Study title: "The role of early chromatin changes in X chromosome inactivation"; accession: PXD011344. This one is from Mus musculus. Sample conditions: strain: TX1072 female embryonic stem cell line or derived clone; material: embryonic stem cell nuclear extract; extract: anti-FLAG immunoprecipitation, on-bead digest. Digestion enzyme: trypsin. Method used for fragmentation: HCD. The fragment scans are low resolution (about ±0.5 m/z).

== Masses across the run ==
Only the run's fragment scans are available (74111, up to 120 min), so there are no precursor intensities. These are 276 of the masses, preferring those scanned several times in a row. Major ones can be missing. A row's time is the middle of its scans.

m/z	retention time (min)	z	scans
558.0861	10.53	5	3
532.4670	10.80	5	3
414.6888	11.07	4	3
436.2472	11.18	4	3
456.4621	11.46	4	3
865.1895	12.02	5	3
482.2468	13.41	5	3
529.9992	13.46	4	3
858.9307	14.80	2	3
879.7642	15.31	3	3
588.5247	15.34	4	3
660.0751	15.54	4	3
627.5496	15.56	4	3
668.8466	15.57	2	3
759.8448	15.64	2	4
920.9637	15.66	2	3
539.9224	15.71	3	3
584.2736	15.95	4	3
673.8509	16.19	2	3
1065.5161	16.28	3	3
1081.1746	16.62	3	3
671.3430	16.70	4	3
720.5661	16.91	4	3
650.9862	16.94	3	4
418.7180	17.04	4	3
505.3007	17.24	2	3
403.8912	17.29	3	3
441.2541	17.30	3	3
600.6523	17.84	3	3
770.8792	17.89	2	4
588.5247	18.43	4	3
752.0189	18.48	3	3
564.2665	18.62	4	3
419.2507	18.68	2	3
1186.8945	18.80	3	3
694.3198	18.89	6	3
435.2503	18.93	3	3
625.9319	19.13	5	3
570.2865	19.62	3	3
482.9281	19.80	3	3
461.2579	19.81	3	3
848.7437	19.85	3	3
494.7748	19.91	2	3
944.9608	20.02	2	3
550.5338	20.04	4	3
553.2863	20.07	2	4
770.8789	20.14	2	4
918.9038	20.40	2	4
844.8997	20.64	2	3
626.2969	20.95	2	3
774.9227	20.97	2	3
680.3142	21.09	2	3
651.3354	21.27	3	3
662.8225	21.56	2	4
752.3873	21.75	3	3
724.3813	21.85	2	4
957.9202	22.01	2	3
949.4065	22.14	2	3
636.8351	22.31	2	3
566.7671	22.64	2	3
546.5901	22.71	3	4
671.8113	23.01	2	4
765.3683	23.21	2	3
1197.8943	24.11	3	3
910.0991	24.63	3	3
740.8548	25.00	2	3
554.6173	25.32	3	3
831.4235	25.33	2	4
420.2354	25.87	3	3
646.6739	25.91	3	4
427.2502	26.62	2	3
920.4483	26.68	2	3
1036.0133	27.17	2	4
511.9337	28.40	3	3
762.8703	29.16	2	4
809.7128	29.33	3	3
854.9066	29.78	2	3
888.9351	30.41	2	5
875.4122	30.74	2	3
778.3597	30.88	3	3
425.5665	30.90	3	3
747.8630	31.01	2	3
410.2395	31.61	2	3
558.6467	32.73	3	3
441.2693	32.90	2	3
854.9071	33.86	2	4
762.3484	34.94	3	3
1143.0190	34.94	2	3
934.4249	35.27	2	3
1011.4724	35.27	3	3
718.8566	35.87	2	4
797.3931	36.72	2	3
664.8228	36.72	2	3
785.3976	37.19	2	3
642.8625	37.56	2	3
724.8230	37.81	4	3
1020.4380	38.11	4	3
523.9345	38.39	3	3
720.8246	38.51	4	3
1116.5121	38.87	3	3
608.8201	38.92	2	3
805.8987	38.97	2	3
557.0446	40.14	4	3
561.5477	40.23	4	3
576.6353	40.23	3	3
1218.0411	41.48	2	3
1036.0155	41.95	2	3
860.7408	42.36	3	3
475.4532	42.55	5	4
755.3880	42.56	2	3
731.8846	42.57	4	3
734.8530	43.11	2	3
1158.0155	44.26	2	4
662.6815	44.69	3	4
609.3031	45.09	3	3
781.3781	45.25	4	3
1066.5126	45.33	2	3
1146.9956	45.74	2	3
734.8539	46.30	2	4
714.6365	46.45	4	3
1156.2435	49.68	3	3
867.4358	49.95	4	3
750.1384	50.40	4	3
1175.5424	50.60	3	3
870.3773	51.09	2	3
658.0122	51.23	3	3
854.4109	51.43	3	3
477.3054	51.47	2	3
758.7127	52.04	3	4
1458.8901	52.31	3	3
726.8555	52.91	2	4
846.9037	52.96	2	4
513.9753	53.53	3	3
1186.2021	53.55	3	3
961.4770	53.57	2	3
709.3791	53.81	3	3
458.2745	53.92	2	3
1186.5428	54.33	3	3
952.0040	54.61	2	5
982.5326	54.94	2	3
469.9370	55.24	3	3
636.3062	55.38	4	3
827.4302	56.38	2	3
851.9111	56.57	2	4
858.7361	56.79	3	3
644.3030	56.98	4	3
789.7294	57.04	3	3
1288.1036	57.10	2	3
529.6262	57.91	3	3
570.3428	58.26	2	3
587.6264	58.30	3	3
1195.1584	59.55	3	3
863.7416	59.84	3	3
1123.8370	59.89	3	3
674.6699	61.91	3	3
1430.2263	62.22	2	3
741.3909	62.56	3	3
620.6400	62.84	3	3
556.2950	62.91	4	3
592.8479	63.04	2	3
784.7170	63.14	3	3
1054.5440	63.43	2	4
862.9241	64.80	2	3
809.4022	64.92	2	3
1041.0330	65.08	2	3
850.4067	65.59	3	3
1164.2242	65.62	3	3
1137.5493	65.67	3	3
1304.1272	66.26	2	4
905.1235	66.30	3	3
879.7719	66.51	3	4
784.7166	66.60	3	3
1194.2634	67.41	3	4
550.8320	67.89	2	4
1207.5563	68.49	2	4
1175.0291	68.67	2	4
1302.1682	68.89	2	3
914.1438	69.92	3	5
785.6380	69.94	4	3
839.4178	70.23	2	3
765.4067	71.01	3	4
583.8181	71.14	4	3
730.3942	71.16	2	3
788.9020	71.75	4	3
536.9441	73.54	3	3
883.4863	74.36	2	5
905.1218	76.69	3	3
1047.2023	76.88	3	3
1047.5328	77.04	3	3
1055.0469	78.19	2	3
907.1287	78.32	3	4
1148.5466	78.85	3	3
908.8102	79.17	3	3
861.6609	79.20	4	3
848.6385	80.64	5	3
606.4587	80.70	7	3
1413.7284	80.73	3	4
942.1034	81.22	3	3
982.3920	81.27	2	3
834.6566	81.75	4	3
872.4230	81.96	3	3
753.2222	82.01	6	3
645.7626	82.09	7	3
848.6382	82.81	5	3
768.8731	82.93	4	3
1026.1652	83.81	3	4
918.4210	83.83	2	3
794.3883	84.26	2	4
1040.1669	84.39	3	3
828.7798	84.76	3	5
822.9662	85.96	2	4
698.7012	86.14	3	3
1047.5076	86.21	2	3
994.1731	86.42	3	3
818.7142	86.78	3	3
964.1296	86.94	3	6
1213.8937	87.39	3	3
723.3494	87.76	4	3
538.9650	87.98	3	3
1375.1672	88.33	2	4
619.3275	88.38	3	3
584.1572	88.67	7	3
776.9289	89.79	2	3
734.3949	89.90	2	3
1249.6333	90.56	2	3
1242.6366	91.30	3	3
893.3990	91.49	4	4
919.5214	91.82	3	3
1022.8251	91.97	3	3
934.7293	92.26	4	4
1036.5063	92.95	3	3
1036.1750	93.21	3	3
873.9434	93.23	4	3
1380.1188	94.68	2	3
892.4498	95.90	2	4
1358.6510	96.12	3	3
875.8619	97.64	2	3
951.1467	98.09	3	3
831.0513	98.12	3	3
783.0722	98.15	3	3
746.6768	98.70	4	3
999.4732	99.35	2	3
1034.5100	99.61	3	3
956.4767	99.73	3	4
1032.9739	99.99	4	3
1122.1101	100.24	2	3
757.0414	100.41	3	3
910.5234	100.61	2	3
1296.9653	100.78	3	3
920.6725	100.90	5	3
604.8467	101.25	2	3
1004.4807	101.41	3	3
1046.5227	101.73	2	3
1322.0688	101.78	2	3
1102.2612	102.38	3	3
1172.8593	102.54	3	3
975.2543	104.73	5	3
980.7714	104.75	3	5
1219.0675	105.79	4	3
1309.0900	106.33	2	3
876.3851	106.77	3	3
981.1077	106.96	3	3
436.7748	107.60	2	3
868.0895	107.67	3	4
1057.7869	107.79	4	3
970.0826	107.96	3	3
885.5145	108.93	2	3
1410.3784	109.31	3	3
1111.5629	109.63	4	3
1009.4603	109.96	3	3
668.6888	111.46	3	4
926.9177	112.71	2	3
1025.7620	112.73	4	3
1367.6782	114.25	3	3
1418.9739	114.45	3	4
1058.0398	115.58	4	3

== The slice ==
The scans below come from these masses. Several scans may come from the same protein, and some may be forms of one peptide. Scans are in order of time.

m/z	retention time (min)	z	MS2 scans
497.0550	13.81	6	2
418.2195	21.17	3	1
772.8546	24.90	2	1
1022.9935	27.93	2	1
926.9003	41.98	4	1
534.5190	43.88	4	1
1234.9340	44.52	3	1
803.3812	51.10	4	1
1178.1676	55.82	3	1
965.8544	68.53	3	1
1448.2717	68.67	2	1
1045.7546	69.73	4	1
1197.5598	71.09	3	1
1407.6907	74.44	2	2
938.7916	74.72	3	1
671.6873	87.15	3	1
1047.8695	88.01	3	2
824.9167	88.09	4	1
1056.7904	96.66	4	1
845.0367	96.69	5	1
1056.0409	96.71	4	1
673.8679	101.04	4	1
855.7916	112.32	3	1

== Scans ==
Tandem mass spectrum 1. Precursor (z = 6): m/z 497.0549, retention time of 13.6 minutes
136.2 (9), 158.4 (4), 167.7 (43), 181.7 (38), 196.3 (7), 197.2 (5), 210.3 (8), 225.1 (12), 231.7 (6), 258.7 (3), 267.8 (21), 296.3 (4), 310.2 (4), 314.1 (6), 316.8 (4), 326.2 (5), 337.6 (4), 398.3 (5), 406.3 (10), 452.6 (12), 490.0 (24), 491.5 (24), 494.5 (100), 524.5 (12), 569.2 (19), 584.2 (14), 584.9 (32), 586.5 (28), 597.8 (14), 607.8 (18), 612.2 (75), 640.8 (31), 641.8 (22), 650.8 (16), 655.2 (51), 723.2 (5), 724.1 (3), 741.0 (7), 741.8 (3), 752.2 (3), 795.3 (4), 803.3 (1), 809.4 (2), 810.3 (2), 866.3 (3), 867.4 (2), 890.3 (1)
Putative peptide: no reliable match

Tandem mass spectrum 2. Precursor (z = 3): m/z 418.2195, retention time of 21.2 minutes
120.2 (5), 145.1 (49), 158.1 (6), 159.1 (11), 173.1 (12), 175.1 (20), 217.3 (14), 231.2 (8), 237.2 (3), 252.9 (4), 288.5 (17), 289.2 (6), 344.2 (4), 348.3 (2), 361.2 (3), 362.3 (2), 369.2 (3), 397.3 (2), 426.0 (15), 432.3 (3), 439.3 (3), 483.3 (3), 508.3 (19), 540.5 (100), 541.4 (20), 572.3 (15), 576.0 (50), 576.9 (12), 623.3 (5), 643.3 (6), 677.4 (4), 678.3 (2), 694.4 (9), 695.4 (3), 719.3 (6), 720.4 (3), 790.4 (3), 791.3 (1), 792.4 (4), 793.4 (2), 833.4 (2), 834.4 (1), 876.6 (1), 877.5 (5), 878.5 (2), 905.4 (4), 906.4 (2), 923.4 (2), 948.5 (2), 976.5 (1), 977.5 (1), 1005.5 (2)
Putative peptide: HVSHDFLEIR
Match confidence: high, 98%
From: F-box only protein 46 (Fbxo46, Q8BG80)
Ions assigned: [(120.2, "imm F"), (158.1, "y1-NH3"), (175.1, "y1"), (231.2, "b4^2"), (237.2, "b2"), (288.5, "b5^2 or y2"), (483.3, "b8^2"), (576.0, "b5"), (576.9, "b5+i"), (677.4, "y5"), (678.3, "y5+i"), (792.4, "y6"), (793.4, "y6+i")]

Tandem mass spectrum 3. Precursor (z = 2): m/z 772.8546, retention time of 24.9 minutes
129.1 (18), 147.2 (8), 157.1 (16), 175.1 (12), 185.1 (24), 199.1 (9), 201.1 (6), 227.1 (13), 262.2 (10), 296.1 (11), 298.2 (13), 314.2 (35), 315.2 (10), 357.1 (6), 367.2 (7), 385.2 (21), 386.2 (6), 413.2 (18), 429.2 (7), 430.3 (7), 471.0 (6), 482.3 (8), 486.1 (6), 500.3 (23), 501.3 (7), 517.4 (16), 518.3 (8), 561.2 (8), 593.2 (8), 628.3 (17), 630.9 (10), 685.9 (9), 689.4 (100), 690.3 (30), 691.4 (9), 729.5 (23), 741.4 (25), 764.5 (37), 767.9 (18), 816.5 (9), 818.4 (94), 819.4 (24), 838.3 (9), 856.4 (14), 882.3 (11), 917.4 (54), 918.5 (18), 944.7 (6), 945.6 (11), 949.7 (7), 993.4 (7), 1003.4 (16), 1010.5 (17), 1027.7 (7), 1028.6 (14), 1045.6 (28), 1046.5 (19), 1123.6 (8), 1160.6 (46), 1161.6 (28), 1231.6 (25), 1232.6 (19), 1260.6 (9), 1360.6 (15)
Putative peptide: SPEADQVEPACGVSR
Match confidence: high, 99%
From: Protein FAM110B (Fam110b, Q8C739)
Ions assigned: [(157.1, "a2"), (175.1, "y1"), (185.1, "b2"), (262.2, "y2"), (296.1, "b3-H2O"), (314.2, "b3"), (357.1, "a4"), (367.2, "b4-H2O"), (385.2, "b4"), (386.2, "b4+i"), (482.3, "b5-H2O"), (500.3, "b5"), (501.3, "b5+i"), (628.3, "b6"), (689.4, "y7"), (690.3, "y7+i"), (729.5, "y14^2"), (818.4, "y8"), (819.4, "y8+i"), (838.3, "b8-H2O"), (856.4, "b8"), (917.4, "y9"), (918.5, "y9+i"), (1027.7, "y10-H2O"), (1028.6, "y10-NH3"), (1045.6, "y10"), (1046.5, "y10+i"), (1160.6, "y11"), (1161.6, "y11+i"), (1231.6, "y12"), (1232.6, "y12+i"), (1360.6, "y13")]

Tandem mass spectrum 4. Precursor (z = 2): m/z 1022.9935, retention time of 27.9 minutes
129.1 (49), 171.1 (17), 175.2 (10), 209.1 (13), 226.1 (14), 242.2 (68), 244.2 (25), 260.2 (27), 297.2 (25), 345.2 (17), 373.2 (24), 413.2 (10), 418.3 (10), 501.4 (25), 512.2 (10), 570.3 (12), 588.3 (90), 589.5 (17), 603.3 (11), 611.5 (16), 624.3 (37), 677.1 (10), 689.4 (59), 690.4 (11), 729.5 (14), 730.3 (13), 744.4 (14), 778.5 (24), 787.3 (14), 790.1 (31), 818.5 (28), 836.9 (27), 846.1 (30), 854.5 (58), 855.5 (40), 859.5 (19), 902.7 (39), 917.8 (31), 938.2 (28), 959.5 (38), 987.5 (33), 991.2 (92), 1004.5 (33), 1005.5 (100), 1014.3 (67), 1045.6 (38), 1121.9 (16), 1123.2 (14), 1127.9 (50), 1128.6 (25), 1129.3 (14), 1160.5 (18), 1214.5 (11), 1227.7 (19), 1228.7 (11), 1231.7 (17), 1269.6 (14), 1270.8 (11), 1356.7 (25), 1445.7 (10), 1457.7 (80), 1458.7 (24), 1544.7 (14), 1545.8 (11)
Compared with scan 3, the neutral mass is about 500.28 Da heavier. Recurring here: that scan's y1, y7, y8, y10, y11, y12 and y14^2. Moved by the same mass: scan 3's b6 to 1128.6 (b11 here), b8 to 1356.7 (b13 here).
Putative peptide: VAAMKSPEADQVEPACGVSR
Match confidence: high, 99%
From: Protein FAM110B (Fam110b, Q8C739)
Ions assigned: [(171.1, "b2"), (175.2, "y1"), (242.2, "b3"), (244.2, "y2-H2O"), (345.2, "a4"), (373.2, "b4"), (418.3, "y4"), (501.4, "b5"), (570.3, "b6-H2O"), (588.3, "b6"), (589.5, "b6+i"), (689.4, "y7"), (690.4, "y7+i"), (729.5, "y14^2"), (818.5, "y8"), (836.9, "y16^2"), (902.7, "y17^2"), (938.2, "y18^2"), (1014.3, "precursor-H2O^2"), (1045.6, "y10"), (1128.6, "b11"), (1160.5, "y11"), (1227.7, "b12"), (1228.7, "b12+i"), (1231.7, "y12"), (1356.7, "b13"), (1457.7, "y14"), (1458.7, "y14+i"), (1544.7, "y15"), (1545.8, "y15+i")]

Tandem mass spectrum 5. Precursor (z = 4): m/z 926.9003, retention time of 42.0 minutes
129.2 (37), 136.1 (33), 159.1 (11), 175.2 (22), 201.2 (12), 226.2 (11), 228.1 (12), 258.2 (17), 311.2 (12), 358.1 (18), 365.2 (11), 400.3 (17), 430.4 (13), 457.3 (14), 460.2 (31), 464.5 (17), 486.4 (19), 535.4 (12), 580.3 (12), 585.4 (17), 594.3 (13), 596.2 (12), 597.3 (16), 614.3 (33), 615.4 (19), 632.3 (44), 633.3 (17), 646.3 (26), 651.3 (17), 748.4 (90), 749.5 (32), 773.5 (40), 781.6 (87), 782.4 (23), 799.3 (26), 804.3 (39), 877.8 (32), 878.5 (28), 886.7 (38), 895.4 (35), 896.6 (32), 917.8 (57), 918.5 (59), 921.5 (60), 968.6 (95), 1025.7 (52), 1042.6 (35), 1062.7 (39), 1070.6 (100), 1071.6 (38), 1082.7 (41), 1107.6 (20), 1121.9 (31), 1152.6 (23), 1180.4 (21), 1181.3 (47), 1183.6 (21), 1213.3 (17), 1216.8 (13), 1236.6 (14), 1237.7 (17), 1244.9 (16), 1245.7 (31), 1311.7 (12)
Putative peptide: QGSGSSQPMEVQEGYGFGSDDPYSSAEPHVSGM[+15.9949]KR
Match confidence: fairly high, 90%
From: Transcription intermediary factor 1-beta (Trim28, Q62318)
Ions assigned: [(136.1, "imm Y"), (175.2, "y1"), (365.2, "b8^2"), (464.5, "y8^2"), (594.3, "y5"), (614.3, "b7-H2O"), (632.3, "b7"), (633.3, "b7+i"), (646.3, "y18^3"), (651.3, "y12^2"), (781.6, "y14^2 or y22-H2O^3"), (968.6, "y18^2"), (1070.6, "y20^2"), (1180.4, "y22^2"), (1216.8, "b12"), (1244.9, "y23^2")]

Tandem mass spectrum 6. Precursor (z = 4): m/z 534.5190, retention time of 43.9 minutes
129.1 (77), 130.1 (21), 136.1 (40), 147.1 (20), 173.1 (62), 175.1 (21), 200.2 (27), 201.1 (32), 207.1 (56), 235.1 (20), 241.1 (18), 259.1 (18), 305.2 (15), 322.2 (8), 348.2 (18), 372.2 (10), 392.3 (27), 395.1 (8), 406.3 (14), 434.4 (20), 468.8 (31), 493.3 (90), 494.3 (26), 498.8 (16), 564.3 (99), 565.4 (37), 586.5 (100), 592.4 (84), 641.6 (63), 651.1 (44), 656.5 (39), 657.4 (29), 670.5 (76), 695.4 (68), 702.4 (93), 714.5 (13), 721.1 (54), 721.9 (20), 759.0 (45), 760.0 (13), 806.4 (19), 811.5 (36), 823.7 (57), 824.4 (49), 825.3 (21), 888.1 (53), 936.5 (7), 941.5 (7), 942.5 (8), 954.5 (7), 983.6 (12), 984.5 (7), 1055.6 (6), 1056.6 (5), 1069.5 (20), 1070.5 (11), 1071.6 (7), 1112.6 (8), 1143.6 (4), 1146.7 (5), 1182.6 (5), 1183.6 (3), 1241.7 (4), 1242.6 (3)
Putative peptide: KAPKEELASDLEEMATSSAK
Match confidence: high, 99%
From: Nucleolar protein 56 (Nop56, Q9D6Z1)
Ions assigned: [(129.1, "y1-H2O"), (147.1, "y1"), (200.2, "b2"), (201.1, "y2-NH3"), (305.2, "y3"), (348.2, "y7^2"), (392.3, "y4"), (395.1, "b11^3"), (434.4, "b8^2"), (493.3, "y5"), (494.3, "y5+i"), (564.3, "y6"), (565.4, "y6+i"), (656.5, "b12^2"), (670.5, "y13^2"), (695.4, "y7"), (721.1, "b13^2"), (806.4, "y8-H2O"), (824.4, "y8"), (825.3, "y8+i"), (954.5, "b9"), (1069.5, "b10"), (1070.5, "b10+i"), (1182.6, "b11"), (1183.6, "b11+i")]

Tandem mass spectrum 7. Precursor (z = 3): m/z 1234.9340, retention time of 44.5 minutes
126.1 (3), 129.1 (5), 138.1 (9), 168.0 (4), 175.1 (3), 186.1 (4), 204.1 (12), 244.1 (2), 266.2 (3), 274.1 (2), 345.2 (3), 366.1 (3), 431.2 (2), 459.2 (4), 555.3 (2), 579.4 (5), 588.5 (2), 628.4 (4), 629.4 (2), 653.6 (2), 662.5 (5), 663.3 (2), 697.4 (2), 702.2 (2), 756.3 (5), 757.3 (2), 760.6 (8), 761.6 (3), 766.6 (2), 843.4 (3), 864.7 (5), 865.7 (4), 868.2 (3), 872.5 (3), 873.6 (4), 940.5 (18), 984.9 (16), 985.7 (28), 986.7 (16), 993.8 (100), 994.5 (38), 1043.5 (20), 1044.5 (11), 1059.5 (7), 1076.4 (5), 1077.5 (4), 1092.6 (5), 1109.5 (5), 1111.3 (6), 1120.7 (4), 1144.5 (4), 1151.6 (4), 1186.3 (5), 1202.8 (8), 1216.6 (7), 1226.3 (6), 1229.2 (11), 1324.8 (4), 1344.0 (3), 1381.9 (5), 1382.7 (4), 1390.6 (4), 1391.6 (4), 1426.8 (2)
Putative peptide: YSAHPLSSHQ[+0.9840]SQPVPESTSAEGEELLPSQPSVTPK
Match confidence: low, 45%
Close rivals: YSAHPLSSHQSQPVPESTSAEGEELLPSQPSVTPK picked at isotope +1 (very low, 20%)
The 1 Da shift has two readings: isotope or deamidation.
From: Acrosomal protein KIAA1210 (Kiaa1210, E9Q0C6), if the peptide is right
Ions assigned for the first candidate: [(129.1, "y1-H2O"), (244.1, "y2"), (266.2, "y5^2"), (345.2, "y3"), (459.2, "b4"), (628.4, "y6"), (760.6, "b22^3 or b14^2"), (940.5, "y9"), (1043.5, "y20^2"), (1109.5, "b10"), (1229.2, "precursor-H2O^3")]

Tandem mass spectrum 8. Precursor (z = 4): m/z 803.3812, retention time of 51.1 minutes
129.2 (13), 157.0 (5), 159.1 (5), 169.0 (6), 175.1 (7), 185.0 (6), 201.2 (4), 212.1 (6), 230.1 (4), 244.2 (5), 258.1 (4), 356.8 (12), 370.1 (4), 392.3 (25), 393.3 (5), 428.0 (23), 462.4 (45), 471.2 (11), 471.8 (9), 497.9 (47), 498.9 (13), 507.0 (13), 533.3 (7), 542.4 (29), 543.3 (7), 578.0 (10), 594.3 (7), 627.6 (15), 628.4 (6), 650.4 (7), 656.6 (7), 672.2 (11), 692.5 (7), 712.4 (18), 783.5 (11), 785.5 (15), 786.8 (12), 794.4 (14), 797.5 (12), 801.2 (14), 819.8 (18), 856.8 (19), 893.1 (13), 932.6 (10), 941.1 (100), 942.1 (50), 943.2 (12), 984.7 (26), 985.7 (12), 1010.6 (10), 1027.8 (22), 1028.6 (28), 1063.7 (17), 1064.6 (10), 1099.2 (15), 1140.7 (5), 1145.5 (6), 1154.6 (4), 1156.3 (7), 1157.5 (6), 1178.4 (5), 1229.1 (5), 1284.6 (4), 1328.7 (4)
Putative peptide: RPAASSAAAASAAASSPAGGGGEAQELLEHCGVCR
Match confidence: fairly high, 90%
From: Transcription intermediary factor 1-beta (Trim28, Q62318)
Ions assigned: [(129.2, "a1"), (157.0, "y1-H2O"), (175.1, "y1"), (356.8, "b8^2"), (392.3, "b9^2"), (428.0, "b10^2"), (462.4, "b11-H2O^2"), (471.2, "b11^2"), (497.9, "b12-H2O^2"), (507.0, "b12^2"), (542.4, "b13^2"), (578.0, "b14^2"), (712.4, "b8"), (783.5, "b9"), (785.5, "y7-H2O"), (1140.7, "y10-H2O"), (1154.6, "b14"), (1328.7, "b16")]

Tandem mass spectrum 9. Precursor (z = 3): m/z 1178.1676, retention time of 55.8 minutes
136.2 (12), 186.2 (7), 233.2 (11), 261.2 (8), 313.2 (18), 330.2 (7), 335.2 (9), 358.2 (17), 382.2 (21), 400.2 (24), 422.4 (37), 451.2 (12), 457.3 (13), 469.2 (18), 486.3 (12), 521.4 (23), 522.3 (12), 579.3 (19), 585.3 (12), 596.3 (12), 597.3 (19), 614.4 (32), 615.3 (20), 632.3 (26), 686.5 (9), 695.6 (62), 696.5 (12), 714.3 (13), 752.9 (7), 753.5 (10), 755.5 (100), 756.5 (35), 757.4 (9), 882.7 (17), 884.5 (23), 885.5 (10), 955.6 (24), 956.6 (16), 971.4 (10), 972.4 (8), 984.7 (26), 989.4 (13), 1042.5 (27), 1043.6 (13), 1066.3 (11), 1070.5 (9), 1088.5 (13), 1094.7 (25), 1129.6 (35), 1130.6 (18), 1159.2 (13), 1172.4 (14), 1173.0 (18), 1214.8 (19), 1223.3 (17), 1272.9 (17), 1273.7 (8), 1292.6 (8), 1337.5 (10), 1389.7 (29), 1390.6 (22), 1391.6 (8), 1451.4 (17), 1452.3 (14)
Relative to scan 5, this peptide measures about 172.09 Da lighter. Shared peaks include scan 5's b7. Shifted by that mass, divided by the ion's charge: that scan's y5 to 422.4 (y4 here), y18^2 to 882.7 (y17^2 here), y20^2 to 984.7 (y19^2 here), y22^2 to 1094.7 (y21^2 here), y23^2 to 1159.2 (y22^2 here).
Putative peptide: QGSGSSQPMEVQEGYGFGSDDPYSSAEPHVSGMK
Match confidence: high, 99%
From: Transcription intermediary factor 1-beta (Trim28, Q62318)
Ions assigned: [(136.2, "imm Y"), (186.2, "b2"), (261.2, "y2-NH3 or y5^2"), (313.2, "b4-NH3"), (330.2, "b4"), (335.2, "y3"), (400.2, "b5-NH3"), (422.4, "y4"), (486.3, "b6-H2O"), (521.4, "y5"), (614.4, "b7-H2O"), (632.3, "b7"), (695.6, "y13^2"), (752.9, "y14^2"), (755.5, "y7"), (756.5, "y7+i"), (882.7, "y17^2"), (884.5, "y8"), (955.6, "y9"), (956.6, "y9+i"), (971.4, "b10-H2O"), (984.7, "y19^2"), (989.4, "b10"), (1042.5, "y10"), (1043.6, "y10+i"), (1066.3, "y20^2"), (1070.5, "b11-H2O"), (1088.5, "b11"), (1094.7, "y21^2"), (1129.6, "y11"), (1130.6, "y11+i"), (1159.2, "y22^2"), (1172.4, "precursor-H2O^3"), (1223.3, "y23^2"), (1272.9, "y24^2"), (1292.6, "y12"), (1337.5, "y25^2"), (1389.7, "y13"), (1390.6, "y13+i"), (1451.4, "y27^2")]

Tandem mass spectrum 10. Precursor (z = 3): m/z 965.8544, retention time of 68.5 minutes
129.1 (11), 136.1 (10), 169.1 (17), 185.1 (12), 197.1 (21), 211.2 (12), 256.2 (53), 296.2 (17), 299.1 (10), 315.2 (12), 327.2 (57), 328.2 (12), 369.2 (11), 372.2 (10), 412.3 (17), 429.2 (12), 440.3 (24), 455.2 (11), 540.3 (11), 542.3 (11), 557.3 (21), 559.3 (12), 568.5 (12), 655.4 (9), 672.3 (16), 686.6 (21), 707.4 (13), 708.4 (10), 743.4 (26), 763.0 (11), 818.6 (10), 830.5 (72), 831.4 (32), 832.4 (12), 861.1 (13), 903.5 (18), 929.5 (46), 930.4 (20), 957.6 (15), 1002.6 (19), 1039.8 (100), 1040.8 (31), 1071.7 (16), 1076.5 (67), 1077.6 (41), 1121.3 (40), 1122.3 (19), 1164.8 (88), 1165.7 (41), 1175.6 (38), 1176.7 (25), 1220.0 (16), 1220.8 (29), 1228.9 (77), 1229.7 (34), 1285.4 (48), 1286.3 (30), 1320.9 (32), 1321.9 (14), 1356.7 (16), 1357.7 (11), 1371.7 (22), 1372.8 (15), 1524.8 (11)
Putative peptide: AALALQSYPRPSTPAPVVFVSADQGGPAK
Match confidence: high, 99%
From: F-box only protein 46 (Fbxo46, Q8BG80)
Ions assigned: [(129.1, "y1-H2O"), (136.1, "imm Y"), (256.2, "b3"), (315.2, "y3"), (327.2, "b4"), (372.2, "y4"), (412.3, "a5 or y5-NH3"), (429.2, "y5"), (440.3, "b5"), (540.3, "y6-NH3"), (557.3, "y6"), (568.5, "b6"), (655.4, "b7"), (672.3, "y7"), (686.6, "y14^2"), (743.4, "y8"), (763.0, "b15^2"), (818.6, "b8"), (830.5, "y9"), (831.4, "y9+i"), (861.1, "b17^2"), (929.5, "y10"), (930.4, "y10+i"), (1039.8, "y21^2"), (1071.7, "b10"), (1076.5, "y11"), (1077.6, "y11+i"), (1121.3, "y22^2"), (1164.8, "y23^2"), (1175.6, "y12"), (1176.7, "y12+i"), (1228.9, "y24^2"), (1285.4, "y25^2"), (1320.9, "y26^2"), (1356.7, "b13"), (1357.7, "b13+i"), (1371.7, "y14"), (1372.8, "y14+i"), (1524.8, "b15")]

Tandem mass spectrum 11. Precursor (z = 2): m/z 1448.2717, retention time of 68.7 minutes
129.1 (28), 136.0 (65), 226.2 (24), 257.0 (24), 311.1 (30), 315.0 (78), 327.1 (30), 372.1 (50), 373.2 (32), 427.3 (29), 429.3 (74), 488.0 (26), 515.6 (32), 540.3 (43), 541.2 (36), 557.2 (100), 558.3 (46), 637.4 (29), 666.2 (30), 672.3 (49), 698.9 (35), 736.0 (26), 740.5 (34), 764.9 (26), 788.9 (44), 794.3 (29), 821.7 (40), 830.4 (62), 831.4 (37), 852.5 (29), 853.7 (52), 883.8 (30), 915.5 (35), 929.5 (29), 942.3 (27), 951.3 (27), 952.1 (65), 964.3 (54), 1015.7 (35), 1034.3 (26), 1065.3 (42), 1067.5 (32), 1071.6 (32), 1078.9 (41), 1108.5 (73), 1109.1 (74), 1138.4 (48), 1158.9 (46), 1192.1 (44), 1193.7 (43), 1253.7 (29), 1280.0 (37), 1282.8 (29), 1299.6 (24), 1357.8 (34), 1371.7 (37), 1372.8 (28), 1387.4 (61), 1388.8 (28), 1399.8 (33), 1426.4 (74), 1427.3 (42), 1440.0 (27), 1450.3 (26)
Same neutral mass as scan 10, in a different charge state and at about the same time. Shared peaks include that scan's y3, y4, y5, y6, y7, y9, y10 and y14.
Putative peptide: AALALQSYPRPSTPAPVVFVSADQGGPAK
Match confidence: fairly high, 90%
From: F-box only protein 46 (Fbxo46, Q8BG80)
Ions assigned: [(129.1, "y1-H2O"), (136.0, "imm Y"), (315.0, "y3"), (327.1, "b4"), (372.1, "y4"), (429.3, "y5"), (557.2, "y6"), (558.3, "y6+i"), (637.4, "b7-H2O"), (672.3, "y7"), (830.4, "y9"), (831.4, "y9+i"), (915.5, "b9"), (929.5, "y10"), (1071.6, "b10"), (1371.7, "y14"), (1372.8, "y14+i")]

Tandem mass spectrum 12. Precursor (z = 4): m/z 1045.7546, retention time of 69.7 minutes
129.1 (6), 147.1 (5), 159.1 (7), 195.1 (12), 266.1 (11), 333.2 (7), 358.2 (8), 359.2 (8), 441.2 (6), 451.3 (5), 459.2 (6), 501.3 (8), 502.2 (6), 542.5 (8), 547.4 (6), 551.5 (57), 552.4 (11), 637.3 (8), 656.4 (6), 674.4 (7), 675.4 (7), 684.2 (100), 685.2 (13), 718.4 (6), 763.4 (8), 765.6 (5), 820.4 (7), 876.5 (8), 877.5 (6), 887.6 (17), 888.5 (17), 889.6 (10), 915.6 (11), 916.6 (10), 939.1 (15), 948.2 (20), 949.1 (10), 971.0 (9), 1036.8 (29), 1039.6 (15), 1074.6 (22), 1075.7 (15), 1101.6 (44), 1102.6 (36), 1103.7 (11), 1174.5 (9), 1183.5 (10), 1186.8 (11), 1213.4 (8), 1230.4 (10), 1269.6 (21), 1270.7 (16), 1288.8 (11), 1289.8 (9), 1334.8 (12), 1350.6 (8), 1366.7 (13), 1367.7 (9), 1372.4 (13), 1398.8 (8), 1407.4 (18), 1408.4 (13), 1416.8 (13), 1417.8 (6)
Putative peptide: YGTELNQGDLKMPTFESEETKDVEAPPAPQNSQLTWK picked at isotope +1
Match confidence: fairly high, 85%
From: Striatin-3 (Strn3, Q9ERG2)
Ions assigned: [(129.1, "y1-H2O"), (147.1, "y1"), (159.1, "imm W"), (333.2, "y2"), (451.3, "b4"), (547.4, "y4"), (551.5, "y9^2"), (684.2, "y12^2"), (876.5, "y7"), (971.0, "b26^3"), (1074.6, "b10-NH3"), (1075.7, "b10-NH3+i"), (1101.6, "y9"), (1102.6, "y9+i"), (1269.6, "y11"), (1270.7, "y11+i"), (1350.6, "b12"), (1366.7, "y12"), (1367.7, "y12+i"), (1407.4, "b25^2")]

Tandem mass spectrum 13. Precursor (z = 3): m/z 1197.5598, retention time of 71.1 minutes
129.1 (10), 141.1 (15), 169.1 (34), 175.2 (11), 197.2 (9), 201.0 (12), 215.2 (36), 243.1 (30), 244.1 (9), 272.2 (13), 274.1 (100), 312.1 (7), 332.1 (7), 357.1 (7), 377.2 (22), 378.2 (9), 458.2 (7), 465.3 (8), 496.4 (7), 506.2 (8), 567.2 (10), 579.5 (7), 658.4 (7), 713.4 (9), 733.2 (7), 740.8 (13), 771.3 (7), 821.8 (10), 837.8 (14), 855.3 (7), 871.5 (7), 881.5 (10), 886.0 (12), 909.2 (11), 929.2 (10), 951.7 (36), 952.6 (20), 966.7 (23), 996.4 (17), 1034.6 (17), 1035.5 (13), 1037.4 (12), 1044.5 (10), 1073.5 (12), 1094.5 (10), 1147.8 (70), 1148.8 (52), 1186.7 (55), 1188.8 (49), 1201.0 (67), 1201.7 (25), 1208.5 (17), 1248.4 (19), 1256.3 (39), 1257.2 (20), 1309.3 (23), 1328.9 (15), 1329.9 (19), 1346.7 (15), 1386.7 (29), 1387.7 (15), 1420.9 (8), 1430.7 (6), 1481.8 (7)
Putative peptide: EILGTAQSVGCNVDGRHPHDIIDDINSGAVECPAS picked at isotope +1
Match confidence: very low, 35%
Close rivals: EILGTAQSVGCNVDGR[+0.9840]HPHDIIDDINSGAVECPAS (very low, 20%); EILGTAQSVGCN[+0.9840]VDGRHPHDIIDDINSGAVECPAS (very low, 15%); EILGTAQSVGCNVDGRHPHDIIDDIN[+0.9840]SGAVECPAS (very low, 10%)
From: Large ribosomal subunit protein uL11 (Rpl12, P35979), if the peptide is right
Ions assigned for the first candidate: [(215.2, "a2"), (243.1, "b2"), (274.1, "y3"), (357.1, "b7^2"), (377.2, "y4"), (496.4, "b5-H2O"), (506.2, "y5"), (567.2, "b6-H2O"), (713.4, "b7"), (733.2, "y8"), (871.5, "a9"), (881.5, "b9-H2O"), (1044.5, "b20^2"), (1073.5, "y20^2"), (1328.9, "b25^2"), (1386.7, "y27-H2O^2")]

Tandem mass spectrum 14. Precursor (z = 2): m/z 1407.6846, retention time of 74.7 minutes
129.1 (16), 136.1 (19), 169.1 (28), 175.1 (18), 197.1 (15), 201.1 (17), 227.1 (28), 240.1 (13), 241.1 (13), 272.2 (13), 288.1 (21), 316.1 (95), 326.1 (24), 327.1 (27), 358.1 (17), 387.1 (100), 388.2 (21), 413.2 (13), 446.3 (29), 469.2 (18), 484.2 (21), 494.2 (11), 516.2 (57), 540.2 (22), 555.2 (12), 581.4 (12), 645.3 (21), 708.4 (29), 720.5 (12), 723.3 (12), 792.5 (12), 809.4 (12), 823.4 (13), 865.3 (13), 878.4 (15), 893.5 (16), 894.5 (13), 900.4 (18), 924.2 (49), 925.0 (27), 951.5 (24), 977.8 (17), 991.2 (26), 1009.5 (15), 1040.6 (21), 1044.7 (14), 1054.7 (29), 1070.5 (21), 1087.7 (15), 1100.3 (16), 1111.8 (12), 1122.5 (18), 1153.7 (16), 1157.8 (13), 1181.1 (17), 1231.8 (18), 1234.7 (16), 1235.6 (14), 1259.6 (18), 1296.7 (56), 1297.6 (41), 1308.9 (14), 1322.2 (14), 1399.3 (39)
Putative peptide: SMKFVDGLMIHSGDPVNYYVDTAVR
Match confidence: high, 99%
From: Small ribosomal subunit protein uS3 (Rps3, P62908)
Ions assigned: [(136.1, "imm Y"), (175.1, "y1"), (201.1, "b2-H2O"), (446.3, "y4"), (494.2, "b4"), (708.4, "b6"), (823.4, "y7"), (878.4, "b8"), (1009.5, "b9"), (1111.8, "y20^2"), (1122.5, "b10"), (1234.7, "y22^2"), (1259.6, "b11"), (1296.7, "y11"), (1297.6, "y11+i")]

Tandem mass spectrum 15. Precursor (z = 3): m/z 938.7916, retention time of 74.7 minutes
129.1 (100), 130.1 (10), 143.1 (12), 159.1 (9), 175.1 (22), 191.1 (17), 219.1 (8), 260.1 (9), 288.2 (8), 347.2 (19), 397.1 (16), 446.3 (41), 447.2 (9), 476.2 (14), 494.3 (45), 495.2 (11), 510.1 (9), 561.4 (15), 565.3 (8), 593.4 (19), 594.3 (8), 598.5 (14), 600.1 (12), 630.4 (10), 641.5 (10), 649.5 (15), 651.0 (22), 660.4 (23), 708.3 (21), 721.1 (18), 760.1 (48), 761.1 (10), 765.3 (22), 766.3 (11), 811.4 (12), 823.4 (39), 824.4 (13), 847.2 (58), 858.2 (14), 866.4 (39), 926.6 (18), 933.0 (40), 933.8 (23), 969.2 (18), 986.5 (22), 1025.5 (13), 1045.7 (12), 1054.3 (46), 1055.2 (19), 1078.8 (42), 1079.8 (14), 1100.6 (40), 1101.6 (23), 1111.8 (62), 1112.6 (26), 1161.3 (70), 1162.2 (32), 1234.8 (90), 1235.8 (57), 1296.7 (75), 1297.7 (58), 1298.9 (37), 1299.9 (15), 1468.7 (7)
Same neutral mass as scan 14, at another charge and at about the same time. The peaks in common include scan 14's b4, b6, y1, y4, y7, y11, y20^2 and y22^2.
Putative peptide: SMKFVDGLMIHSGDPVNYYVDTAVR
Match confidence: high, 99%
From: Small ribosomal subunit protein uS3 (Rps3, P62908)
Ions assigned: [(175.1, "y1"), (191.1, "a2"), (219.1, "b2"), (288.2, "b5-H2O^2"), (347.2, "b3"), (446.3, "y4"), (447.2, "y4+i"), (476.2, "b4-H2O"), (494.3, "b4"), (495.2, "b4+i"), (561.4, "y5"), (565.3, "y15^3 or a5"), (593.4, "b5"), (594.3, "b5+i"), (630.4, "b11^2"), (660.4, "y6"), (708.3, "b6"), (760.1, "b14^2"), (765.3, "b7"), (766.3, "b7+i"), (823.4, "y7"), (824.4, "y7+i"), (847.2, "y15^2"), (858.2, "b16^2"), (866.4, "y23^3"), (933.0, "precursor-H2O^3"), (969.2, "y17^2"), (986.5, "y8"), (1025.5, "y18^2"), (1054.3, "y19^2"), (1100.6, "y9"), (1101.6, "y9+i"), (1111.8, "y20^2"), (1161.3, "y21^2"), (1234.8, "y22^2"), (1296.7, "y11"), (1297.7, "y11+i"), (1468.7, "y13")]

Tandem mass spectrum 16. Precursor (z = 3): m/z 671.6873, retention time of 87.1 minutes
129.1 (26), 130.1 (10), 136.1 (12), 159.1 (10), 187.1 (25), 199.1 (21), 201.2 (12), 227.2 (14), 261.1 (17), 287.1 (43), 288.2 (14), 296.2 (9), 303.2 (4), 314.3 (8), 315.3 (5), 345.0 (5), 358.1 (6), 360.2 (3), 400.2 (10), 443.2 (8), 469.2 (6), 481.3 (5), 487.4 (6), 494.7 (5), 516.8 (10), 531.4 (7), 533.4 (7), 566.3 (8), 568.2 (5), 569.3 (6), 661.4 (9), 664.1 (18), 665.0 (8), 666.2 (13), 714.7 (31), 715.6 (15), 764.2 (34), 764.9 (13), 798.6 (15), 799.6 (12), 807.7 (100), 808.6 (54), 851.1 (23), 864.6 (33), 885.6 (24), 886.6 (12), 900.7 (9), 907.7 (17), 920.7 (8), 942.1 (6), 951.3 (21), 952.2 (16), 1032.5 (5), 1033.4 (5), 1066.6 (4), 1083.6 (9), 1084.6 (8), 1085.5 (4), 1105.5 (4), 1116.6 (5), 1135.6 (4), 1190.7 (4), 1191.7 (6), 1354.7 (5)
Putative peptide: [+42.0106]-MLLSVTSRPGISTFGYNK
Match confidence: high, 99%
From: RNA-binding motif, single-stranded-interacting protein 2 (Rbms2, Q8VC70)
Ions assigned: [(129.1, "y1-H2O"), (136.1, "imm Y"), (261.1, "y2"), (287.1, "b2"), (400.2, "b3"), (443.2, "y12^3"), (469.2, "b4-H2O"), (481.3, "y4"), (487.4, "b4"), (568.2, "b5-H2O"), (664.1, "y12^2"), (714.7, "y13^2"), (764.2, "y14^2"), (798.6, "y15-H2O^2"), (807.7, "y15^2"), (920.7, "y17^2"), (1083.6, "y10")]

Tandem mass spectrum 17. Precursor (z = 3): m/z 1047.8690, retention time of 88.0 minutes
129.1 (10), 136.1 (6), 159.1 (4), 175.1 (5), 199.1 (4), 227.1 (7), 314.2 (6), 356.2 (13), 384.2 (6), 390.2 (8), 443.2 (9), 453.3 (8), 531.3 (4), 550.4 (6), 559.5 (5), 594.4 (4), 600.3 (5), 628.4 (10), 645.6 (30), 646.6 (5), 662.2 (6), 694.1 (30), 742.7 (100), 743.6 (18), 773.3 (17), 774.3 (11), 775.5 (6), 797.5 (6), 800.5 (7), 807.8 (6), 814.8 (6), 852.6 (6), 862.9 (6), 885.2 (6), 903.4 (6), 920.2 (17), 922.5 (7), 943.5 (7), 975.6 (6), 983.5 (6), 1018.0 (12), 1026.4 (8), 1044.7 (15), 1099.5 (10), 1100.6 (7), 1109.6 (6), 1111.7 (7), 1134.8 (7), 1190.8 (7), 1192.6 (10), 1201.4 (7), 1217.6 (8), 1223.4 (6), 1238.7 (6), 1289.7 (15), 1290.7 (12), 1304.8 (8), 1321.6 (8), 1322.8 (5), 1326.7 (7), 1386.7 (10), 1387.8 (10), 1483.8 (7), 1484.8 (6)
Putative peptide: NVKEETVCLTVSPEEPPPPGQLFFLQSR
Match confidence: fairly high, 90%
From: F-box only protein 46 (Fbxo46, Q8BG80)
Ions assigned: [(175.1, "y1"), (314.2, "a3"), (390.2, "y3"), (443.2, "a4 or b8-H2O^2"), (453.3, "b4-H2O"), (559.5, "b10^2"), (600.3, "b5"), (645.6, "y11^2"), (694.1, "y12^2"), (742.7, "y13^2"), (797.5, "y6"), (800.5, "b7"), (903.4, "b8"), (920.2, "y16^2"), (975.6, "b18^2"), (1099.5, "b10-H2O"), (1192.6, "y10"), (1289.7, "y11"), (1290.7, "y11+i"), (1386.7, "y12"), (1387.8, "y12+i"), (1483.8, "y13"), (1484.8, "y13+i")]

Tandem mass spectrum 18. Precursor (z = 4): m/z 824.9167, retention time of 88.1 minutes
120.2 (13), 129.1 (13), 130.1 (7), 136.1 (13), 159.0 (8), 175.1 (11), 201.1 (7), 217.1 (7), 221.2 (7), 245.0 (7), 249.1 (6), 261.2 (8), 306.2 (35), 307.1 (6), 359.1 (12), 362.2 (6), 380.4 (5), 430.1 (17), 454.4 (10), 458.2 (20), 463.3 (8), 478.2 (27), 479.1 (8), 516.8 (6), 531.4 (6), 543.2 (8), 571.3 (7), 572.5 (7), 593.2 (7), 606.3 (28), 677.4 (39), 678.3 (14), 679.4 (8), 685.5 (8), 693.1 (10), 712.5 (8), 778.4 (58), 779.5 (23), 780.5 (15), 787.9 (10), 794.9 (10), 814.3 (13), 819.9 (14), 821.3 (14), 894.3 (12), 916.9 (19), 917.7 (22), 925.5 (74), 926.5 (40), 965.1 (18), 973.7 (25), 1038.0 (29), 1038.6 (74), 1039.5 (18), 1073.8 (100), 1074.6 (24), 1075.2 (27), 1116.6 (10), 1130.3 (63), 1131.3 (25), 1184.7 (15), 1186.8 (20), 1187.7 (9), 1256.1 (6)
Putative peptide: LMNVIEKEKVPYTDDGLEAIIFTAQGDMR
Match confidence: high, 99%
From: Replication factor C subunit 2 (Rfc2, Q9WUK4)
Ions assigned: [(120.2, "imm F"), (136.1, "imm Y"), (175.1, "y1"), (217.1, "a2"), (245.0, "b2"), (306.2, "y2"), (359.1, "b3"), (458.2, "b4"), (463.3, "y8^2"), (478.2, "y4"), (479.1, "y4+i"), (571.3, "b5"), (606.3, "y5"), (677.4, "y6"), (678.3, "y6+i"), (778.4, "y7"), (779.5, "y7+i"), (916.9, "b16^2"), (925.5, "y8"), (926.5, "y8+i"), (973.7, "b17^2"), (1038.0, "b18^2"), (1038.6, "y9"), (1039.5, "y9+i"), (1073.8, "b19^2"), (1130.3, "b20^2"), (1184.7, "b10"), (1186.8, "b21^2")]

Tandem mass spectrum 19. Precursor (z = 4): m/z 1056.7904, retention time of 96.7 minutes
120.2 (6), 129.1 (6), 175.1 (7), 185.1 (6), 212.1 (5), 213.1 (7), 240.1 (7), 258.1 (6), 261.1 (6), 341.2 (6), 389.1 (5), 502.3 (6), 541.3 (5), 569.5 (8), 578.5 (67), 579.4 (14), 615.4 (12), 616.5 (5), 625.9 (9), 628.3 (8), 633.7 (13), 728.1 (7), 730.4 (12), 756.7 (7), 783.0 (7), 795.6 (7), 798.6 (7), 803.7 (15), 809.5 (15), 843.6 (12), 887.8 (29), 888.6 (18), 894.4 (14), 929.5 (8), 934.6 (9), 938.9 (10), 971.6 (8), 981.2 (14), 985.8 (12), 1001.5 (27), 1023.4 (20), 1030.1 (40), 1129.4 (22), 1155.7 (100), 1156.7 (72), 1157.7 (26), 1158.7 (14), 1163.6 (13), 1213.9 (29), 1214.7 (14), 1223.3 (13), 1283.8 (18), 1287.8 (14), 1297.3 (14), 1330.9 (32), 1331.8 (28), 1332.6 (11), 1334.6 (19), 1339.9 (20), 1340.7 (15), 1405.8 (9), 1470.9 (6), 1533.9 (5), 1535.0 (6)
Putative peptide: VLLALFCHEPCRPLHQLATDSTFSMEQPGGTLDLTLIR picked at isotope +1
Match confidence: fairly high, 85%
From: Transcription intermediary factor 1-beta (Trim28, Q62318)
Ions assigned: [(120.2, "imm F"), (175.1, "y1"), (185.1, "a2"), (213.1, "b2"), (502.3, "y4"), (578.5, "y11^2"), (615.4, "y5"), (616.5, "y5+i"), (730.4, "y6"), (843.6, "y7"), (894.4, "b24^3"), (929.5, "b16^2"), (981.2, "b26^3"), (1001.5, "y9"), (1155.7, "y11"), (1156.7, "y11+i"), (1283.8, "y12"), (1297.3, "b23^2"), (1470.9, "b26^2"), (1535.0, "b27^2")]

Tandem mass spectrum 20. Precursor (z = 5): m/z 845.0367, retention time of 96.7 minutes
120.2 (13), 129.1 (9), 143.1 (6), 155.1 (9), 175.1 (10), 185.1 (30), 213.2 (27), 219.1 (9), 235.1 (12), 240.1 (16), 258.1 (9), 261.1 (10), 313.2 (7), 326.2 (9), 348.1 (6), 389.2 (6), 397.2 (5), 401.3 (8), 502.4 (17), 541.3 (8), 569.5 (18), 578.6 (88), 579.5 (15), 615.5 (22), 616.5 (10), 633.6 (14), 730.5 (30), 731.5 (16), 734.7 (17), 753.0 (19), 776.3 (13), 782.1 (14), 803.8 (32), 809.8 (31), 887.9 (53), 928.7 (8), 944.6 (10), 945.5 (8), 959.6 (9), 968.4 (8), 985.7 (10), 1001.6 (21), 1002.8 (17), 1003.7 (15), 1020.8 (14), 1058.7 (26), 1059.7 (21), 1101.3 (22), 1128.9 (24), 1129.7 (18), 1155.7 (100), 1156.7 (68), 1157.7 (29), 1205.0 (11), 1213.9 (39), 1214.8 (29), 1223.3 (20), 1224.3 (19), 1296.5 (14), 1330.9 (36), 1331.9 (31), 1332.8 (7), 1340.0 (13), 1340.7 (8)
Putative peptide: VLLALFCHEPCRPLHQLATDS[-18.0106]TFSM[+15.9949]EQPGGTLDLTLIR
Match confidence: very low, 10%
Close rivals: VLLALFCHEPCRPLHQLATDSTFSM[+15.9949]E[-18.0106]QPGGTLDLTLIR (very low, 10%); VLLALFCHEPCRPLHQLATDSTFS[-18.0106]M[+15.9949]EQPGGTLDLTLIR (very low, 5%); VLLALFCHEPCRPLHQLATDST[-18.0106]FSM[+15.9949]EQPGGTLDLTLIR (very low, 5%)
Same sequence; the site is what is uncertain.
From: Transcription intermediary factor 1-beta (Trim28, Q62318), if the peptide is right
Ions assigned for the first candidate: [(120.2, "imm F"), (175.1, "y1"), (185.1, "a2"), (213.2, "b2"), (326.2, "b3"), (397.2, "b4"), (401.3, "y3"), (502.4, "y4"), (578.6, "y11^2"), (615.5, "y5"), (616.5, "y5+i"), (730.5, "y6"), (731.5, "y6+i"), (944.6, "y8"), (945.5, "y8+i"), (1001.6, "y9"), (1002.8, "y9+i"), (1058.7, "y10"), (1059.7, "y10+i"), (1155.7, "y11"), (1156.7, "y11+i")]

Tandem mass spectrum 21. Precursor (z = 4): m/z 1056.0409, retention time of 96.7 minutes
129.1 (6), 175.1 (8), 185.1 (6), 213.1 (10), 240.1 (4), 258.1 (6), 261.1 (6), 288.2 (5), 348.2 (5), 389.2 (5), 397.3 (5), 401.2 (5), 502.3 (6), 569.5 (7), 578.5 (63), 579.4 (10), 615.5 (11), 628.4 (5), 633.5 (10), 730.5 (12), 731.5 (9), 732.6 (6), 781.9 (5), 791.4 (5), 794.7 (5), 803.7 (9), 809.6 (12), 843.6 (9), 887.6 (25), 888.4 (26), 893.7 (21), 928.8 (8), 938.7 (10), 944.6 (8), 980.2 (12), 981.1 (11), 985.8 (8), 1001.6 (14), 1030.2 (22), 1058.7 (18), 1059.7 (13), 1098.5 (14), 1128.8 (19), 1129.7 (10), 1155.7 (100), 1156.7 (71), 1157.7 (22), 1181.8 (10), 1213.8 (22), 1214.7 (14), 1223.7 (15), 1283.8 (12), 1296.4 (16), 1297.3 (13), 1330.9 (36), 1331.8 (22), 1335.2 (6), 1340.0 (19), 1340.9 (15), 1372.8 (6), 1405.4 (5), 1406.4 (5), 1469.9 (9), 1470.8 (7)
Putative peptide: no reliable match

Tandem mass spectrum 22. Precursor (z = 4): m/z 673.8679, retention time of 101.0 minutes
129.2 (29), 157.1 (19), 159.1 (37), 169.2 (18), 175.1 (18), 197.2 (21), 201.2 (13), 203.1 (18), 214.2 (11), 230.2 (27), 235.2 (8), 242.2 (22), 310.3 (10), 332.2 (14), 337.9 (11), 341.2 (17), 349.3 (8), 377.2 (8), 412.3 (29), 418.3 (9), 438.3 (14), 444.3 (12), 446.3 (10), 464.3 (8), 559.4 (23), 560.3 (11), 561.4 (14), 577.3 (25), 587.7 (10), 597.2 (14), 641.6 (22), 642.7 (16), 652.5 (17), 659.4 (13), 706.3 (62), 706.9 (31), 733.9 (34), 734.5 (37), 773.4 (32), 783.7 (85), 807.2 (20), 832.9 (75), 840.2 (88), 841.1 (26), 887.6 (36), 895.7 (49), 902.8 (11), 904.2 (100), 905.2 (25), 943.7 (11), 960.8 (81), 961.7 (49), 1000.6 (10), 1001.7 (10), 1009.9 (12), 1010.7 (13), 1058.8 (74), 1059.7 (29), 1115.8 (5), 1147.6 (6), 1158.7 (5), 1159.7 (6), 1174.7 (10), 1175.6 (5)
Putative peptide: TGAFSIPVIQIVYETLKDQQEGKK
Match confidence: high, 99%
From: ATP-dependent RNA helicase DDX1 (Ddx1, Q91VR5)
Ions assigned: [(129.2, "y1-H2O"), (159.1, "b2"), (230.2, "b3"), (332.2, "y3"), (349.3, "a4"), (377.2, "b4"), (446.3, "b5-H2O"), (464.3, "b5"), (559.4, "b6-H2O"), (560.3, "b6-H2O+i"), (577.3, "b6"), (652.5, "y11^2"), (706.3, "y18^3"), (733.9, "y12^2"), (773.4, "b8"), (783.7, "y13^2"), (840.2, "y14^2"), (904.2, "y15^2"), (960.8, "y16^2 or y8"), (1009.9, "y17^2"), (1058.8, "y18^2"), (1158.7, "y20^2"), (1174.7, "y10"), (1175.6, "y10+i")]

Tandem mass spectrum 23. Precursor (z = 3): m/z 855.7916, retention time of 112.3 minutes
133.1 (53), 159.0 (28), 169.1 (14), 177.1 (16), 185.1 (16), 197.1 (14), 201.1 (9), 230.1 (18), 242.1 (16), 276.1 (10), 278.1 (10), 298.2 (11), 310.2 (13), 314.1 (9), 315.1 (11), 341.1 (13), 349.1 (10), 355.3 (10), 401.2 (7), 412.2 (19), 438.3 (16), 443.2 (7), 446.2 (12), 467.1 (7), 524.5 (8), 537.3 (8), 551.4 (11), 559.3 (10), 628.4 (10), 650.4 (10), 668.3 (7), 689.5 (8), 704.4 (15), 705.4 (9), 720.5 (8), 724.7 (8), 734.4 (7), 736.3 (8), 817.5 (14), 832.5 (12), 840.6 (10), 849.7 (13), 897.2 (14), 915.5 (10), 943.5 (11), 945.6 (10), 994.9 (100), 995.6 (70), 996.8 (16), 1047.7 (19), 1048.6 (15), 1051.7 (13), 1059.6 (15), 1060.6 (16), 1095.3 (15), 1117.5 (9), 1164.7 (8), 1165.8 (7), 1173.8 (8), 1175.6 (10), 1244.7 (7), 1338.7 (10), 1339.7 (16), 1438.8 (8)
Putative peptide: TGAFSIPVIQ[+0.9840]IVYETLKDQQEGK
Match confidence: very low, 30%
Close rivals: TGAFSIPVIQIVYETLKDQQEGK picked at isotope +1 (very low, 15%); TGAFSIPVIQIVYETLKDQ[+0.9840]QEGK (very low, 10%)
From: ATP-dependent RNA helicase DDX1 (Ddx1, Q91VR5), if the peptide is right
Ions assigned for the first candidate: [(159.0, "b2"), (230.1, "b3"), (443.2, "y4-H2O"), (446.2, "b5-H2O"), (559.3, "b6-H2O"), (704.4, "y6"), (705.4, "y6+i"), (832.5, "y7"), (840.6, "y14^2"), (897.2, "y15^2"), (945.6, "y8"), (994.9, "y17^2"), (1051.7, "y18^2"), (1095.3, "y19^2"), (1117.5, "b20^2"), (1175.6, "y10"), (1338.7, "y11")]

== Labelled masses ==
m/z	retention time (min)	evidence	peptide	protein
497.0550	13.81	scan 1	unknown	-
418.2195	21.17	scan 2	HVSHDFLEIR	Fbxo46
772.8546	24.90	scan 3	SPEADQVEPACGVSR	Fam110b
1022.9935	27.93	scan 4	VAAMKSPEADQVEPACGVSR	Fam110b
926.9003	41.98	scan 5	QGSGSSQPMEVQEGYGFGSDDPYSSAEPHVSGM[+15.9949]KR	Trim28
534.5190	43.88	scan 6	KAPKEELASDLEEMATSSAK	Nop56
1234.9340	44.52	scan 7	YSAHPLSSHQ[+0.9840]SQPVPESTSAEGEELLPSQPSVTPK (only a guess)	Kiaa1210, if the peptide is right
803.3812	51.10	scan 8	RPAASSAAAASAAASSPAGGGGEAQELLEHCGVCR	Trim28
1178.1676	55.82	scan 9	QGSGSSQPMEVQEGYGFGSDDPYSSAEPHVSGMK	Trim28
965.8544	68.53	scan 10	AALALQSYPRPSTPAPVVFVSADQGGPAK	Fbxo46
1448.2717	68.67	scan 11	AALALQSYPRPSTPAPVVFVSADQGGPAK	Fbxo46
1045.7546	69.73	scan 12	YGTELNQGDLKMPTFESEETKDVEAPPAPQNSQLTWK picked at isotope +1	Strn3
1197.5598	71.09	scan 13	EILGTAQSVGCNVDGRHPHDIIDDINSGAVECPAS picked at isotope +1 (only a guess)	Rpl12, if the peptide is right
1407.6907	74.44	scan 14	SMKFVDGLMIHSGDPVNYYVDTAVR	Rps3
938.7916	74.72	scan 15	SMKFVDGLMIHSGDPVNYYVDTAVR	Rps3
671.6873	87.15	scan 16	[+42.0106]-MLLSVTSRPGISTFGYNK	Rbms2
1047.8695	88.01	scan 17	NVKEETVCLTVSPEEPPPPGQLFFLQSR	Fbxo46
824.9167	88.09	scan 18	LMNVIEKEKVPYTDDGLEAIIFTAQGDMR	Rfc2
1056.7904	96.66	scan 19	VLLALFCHEPCRPLHQLATDSTFSMEQPGGTLDLTLIR picked at isotope +1	Trim28
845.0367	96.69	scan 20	VLLALFCHEPCRPLHQLATDS[-18.0106]TFSM[+15.9949]EQPGGTLDLTLIR (only a guess)	Trim28, if the peptide is right
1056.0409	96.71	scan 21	unknown	-
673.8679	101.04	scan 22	TGAFSIPVIQIVYETLKDQQEGKK	Ddx1
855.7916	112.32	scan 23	TGAFSIPVIQ[+0.9840]IVYETLKDQQEGK (only a guess)	Ddx1, if the peptide is right

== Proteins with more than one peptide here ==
- Scans 2, 10, 11 and 17: 3 peptides of F-box only protein 46 (Fbxo46, Q8BG80). These scans cover residues 183-211, 387-414 and 451-460 of its 603 residues.
- Scans 3 and 4: 2 peptides of Protein FAM110B (Fam110b, Q8C739). These scans cover residues 229-248 of its 366 residues.
- Scans 5, 8, 9 and 19: 4 peptides of Transcription intermediary factor 1-beta (Trim28, Q62318). These scans cover residues 36-70, 436-470 and 707-744 of its 834 residues. Scan 20 may belong here too.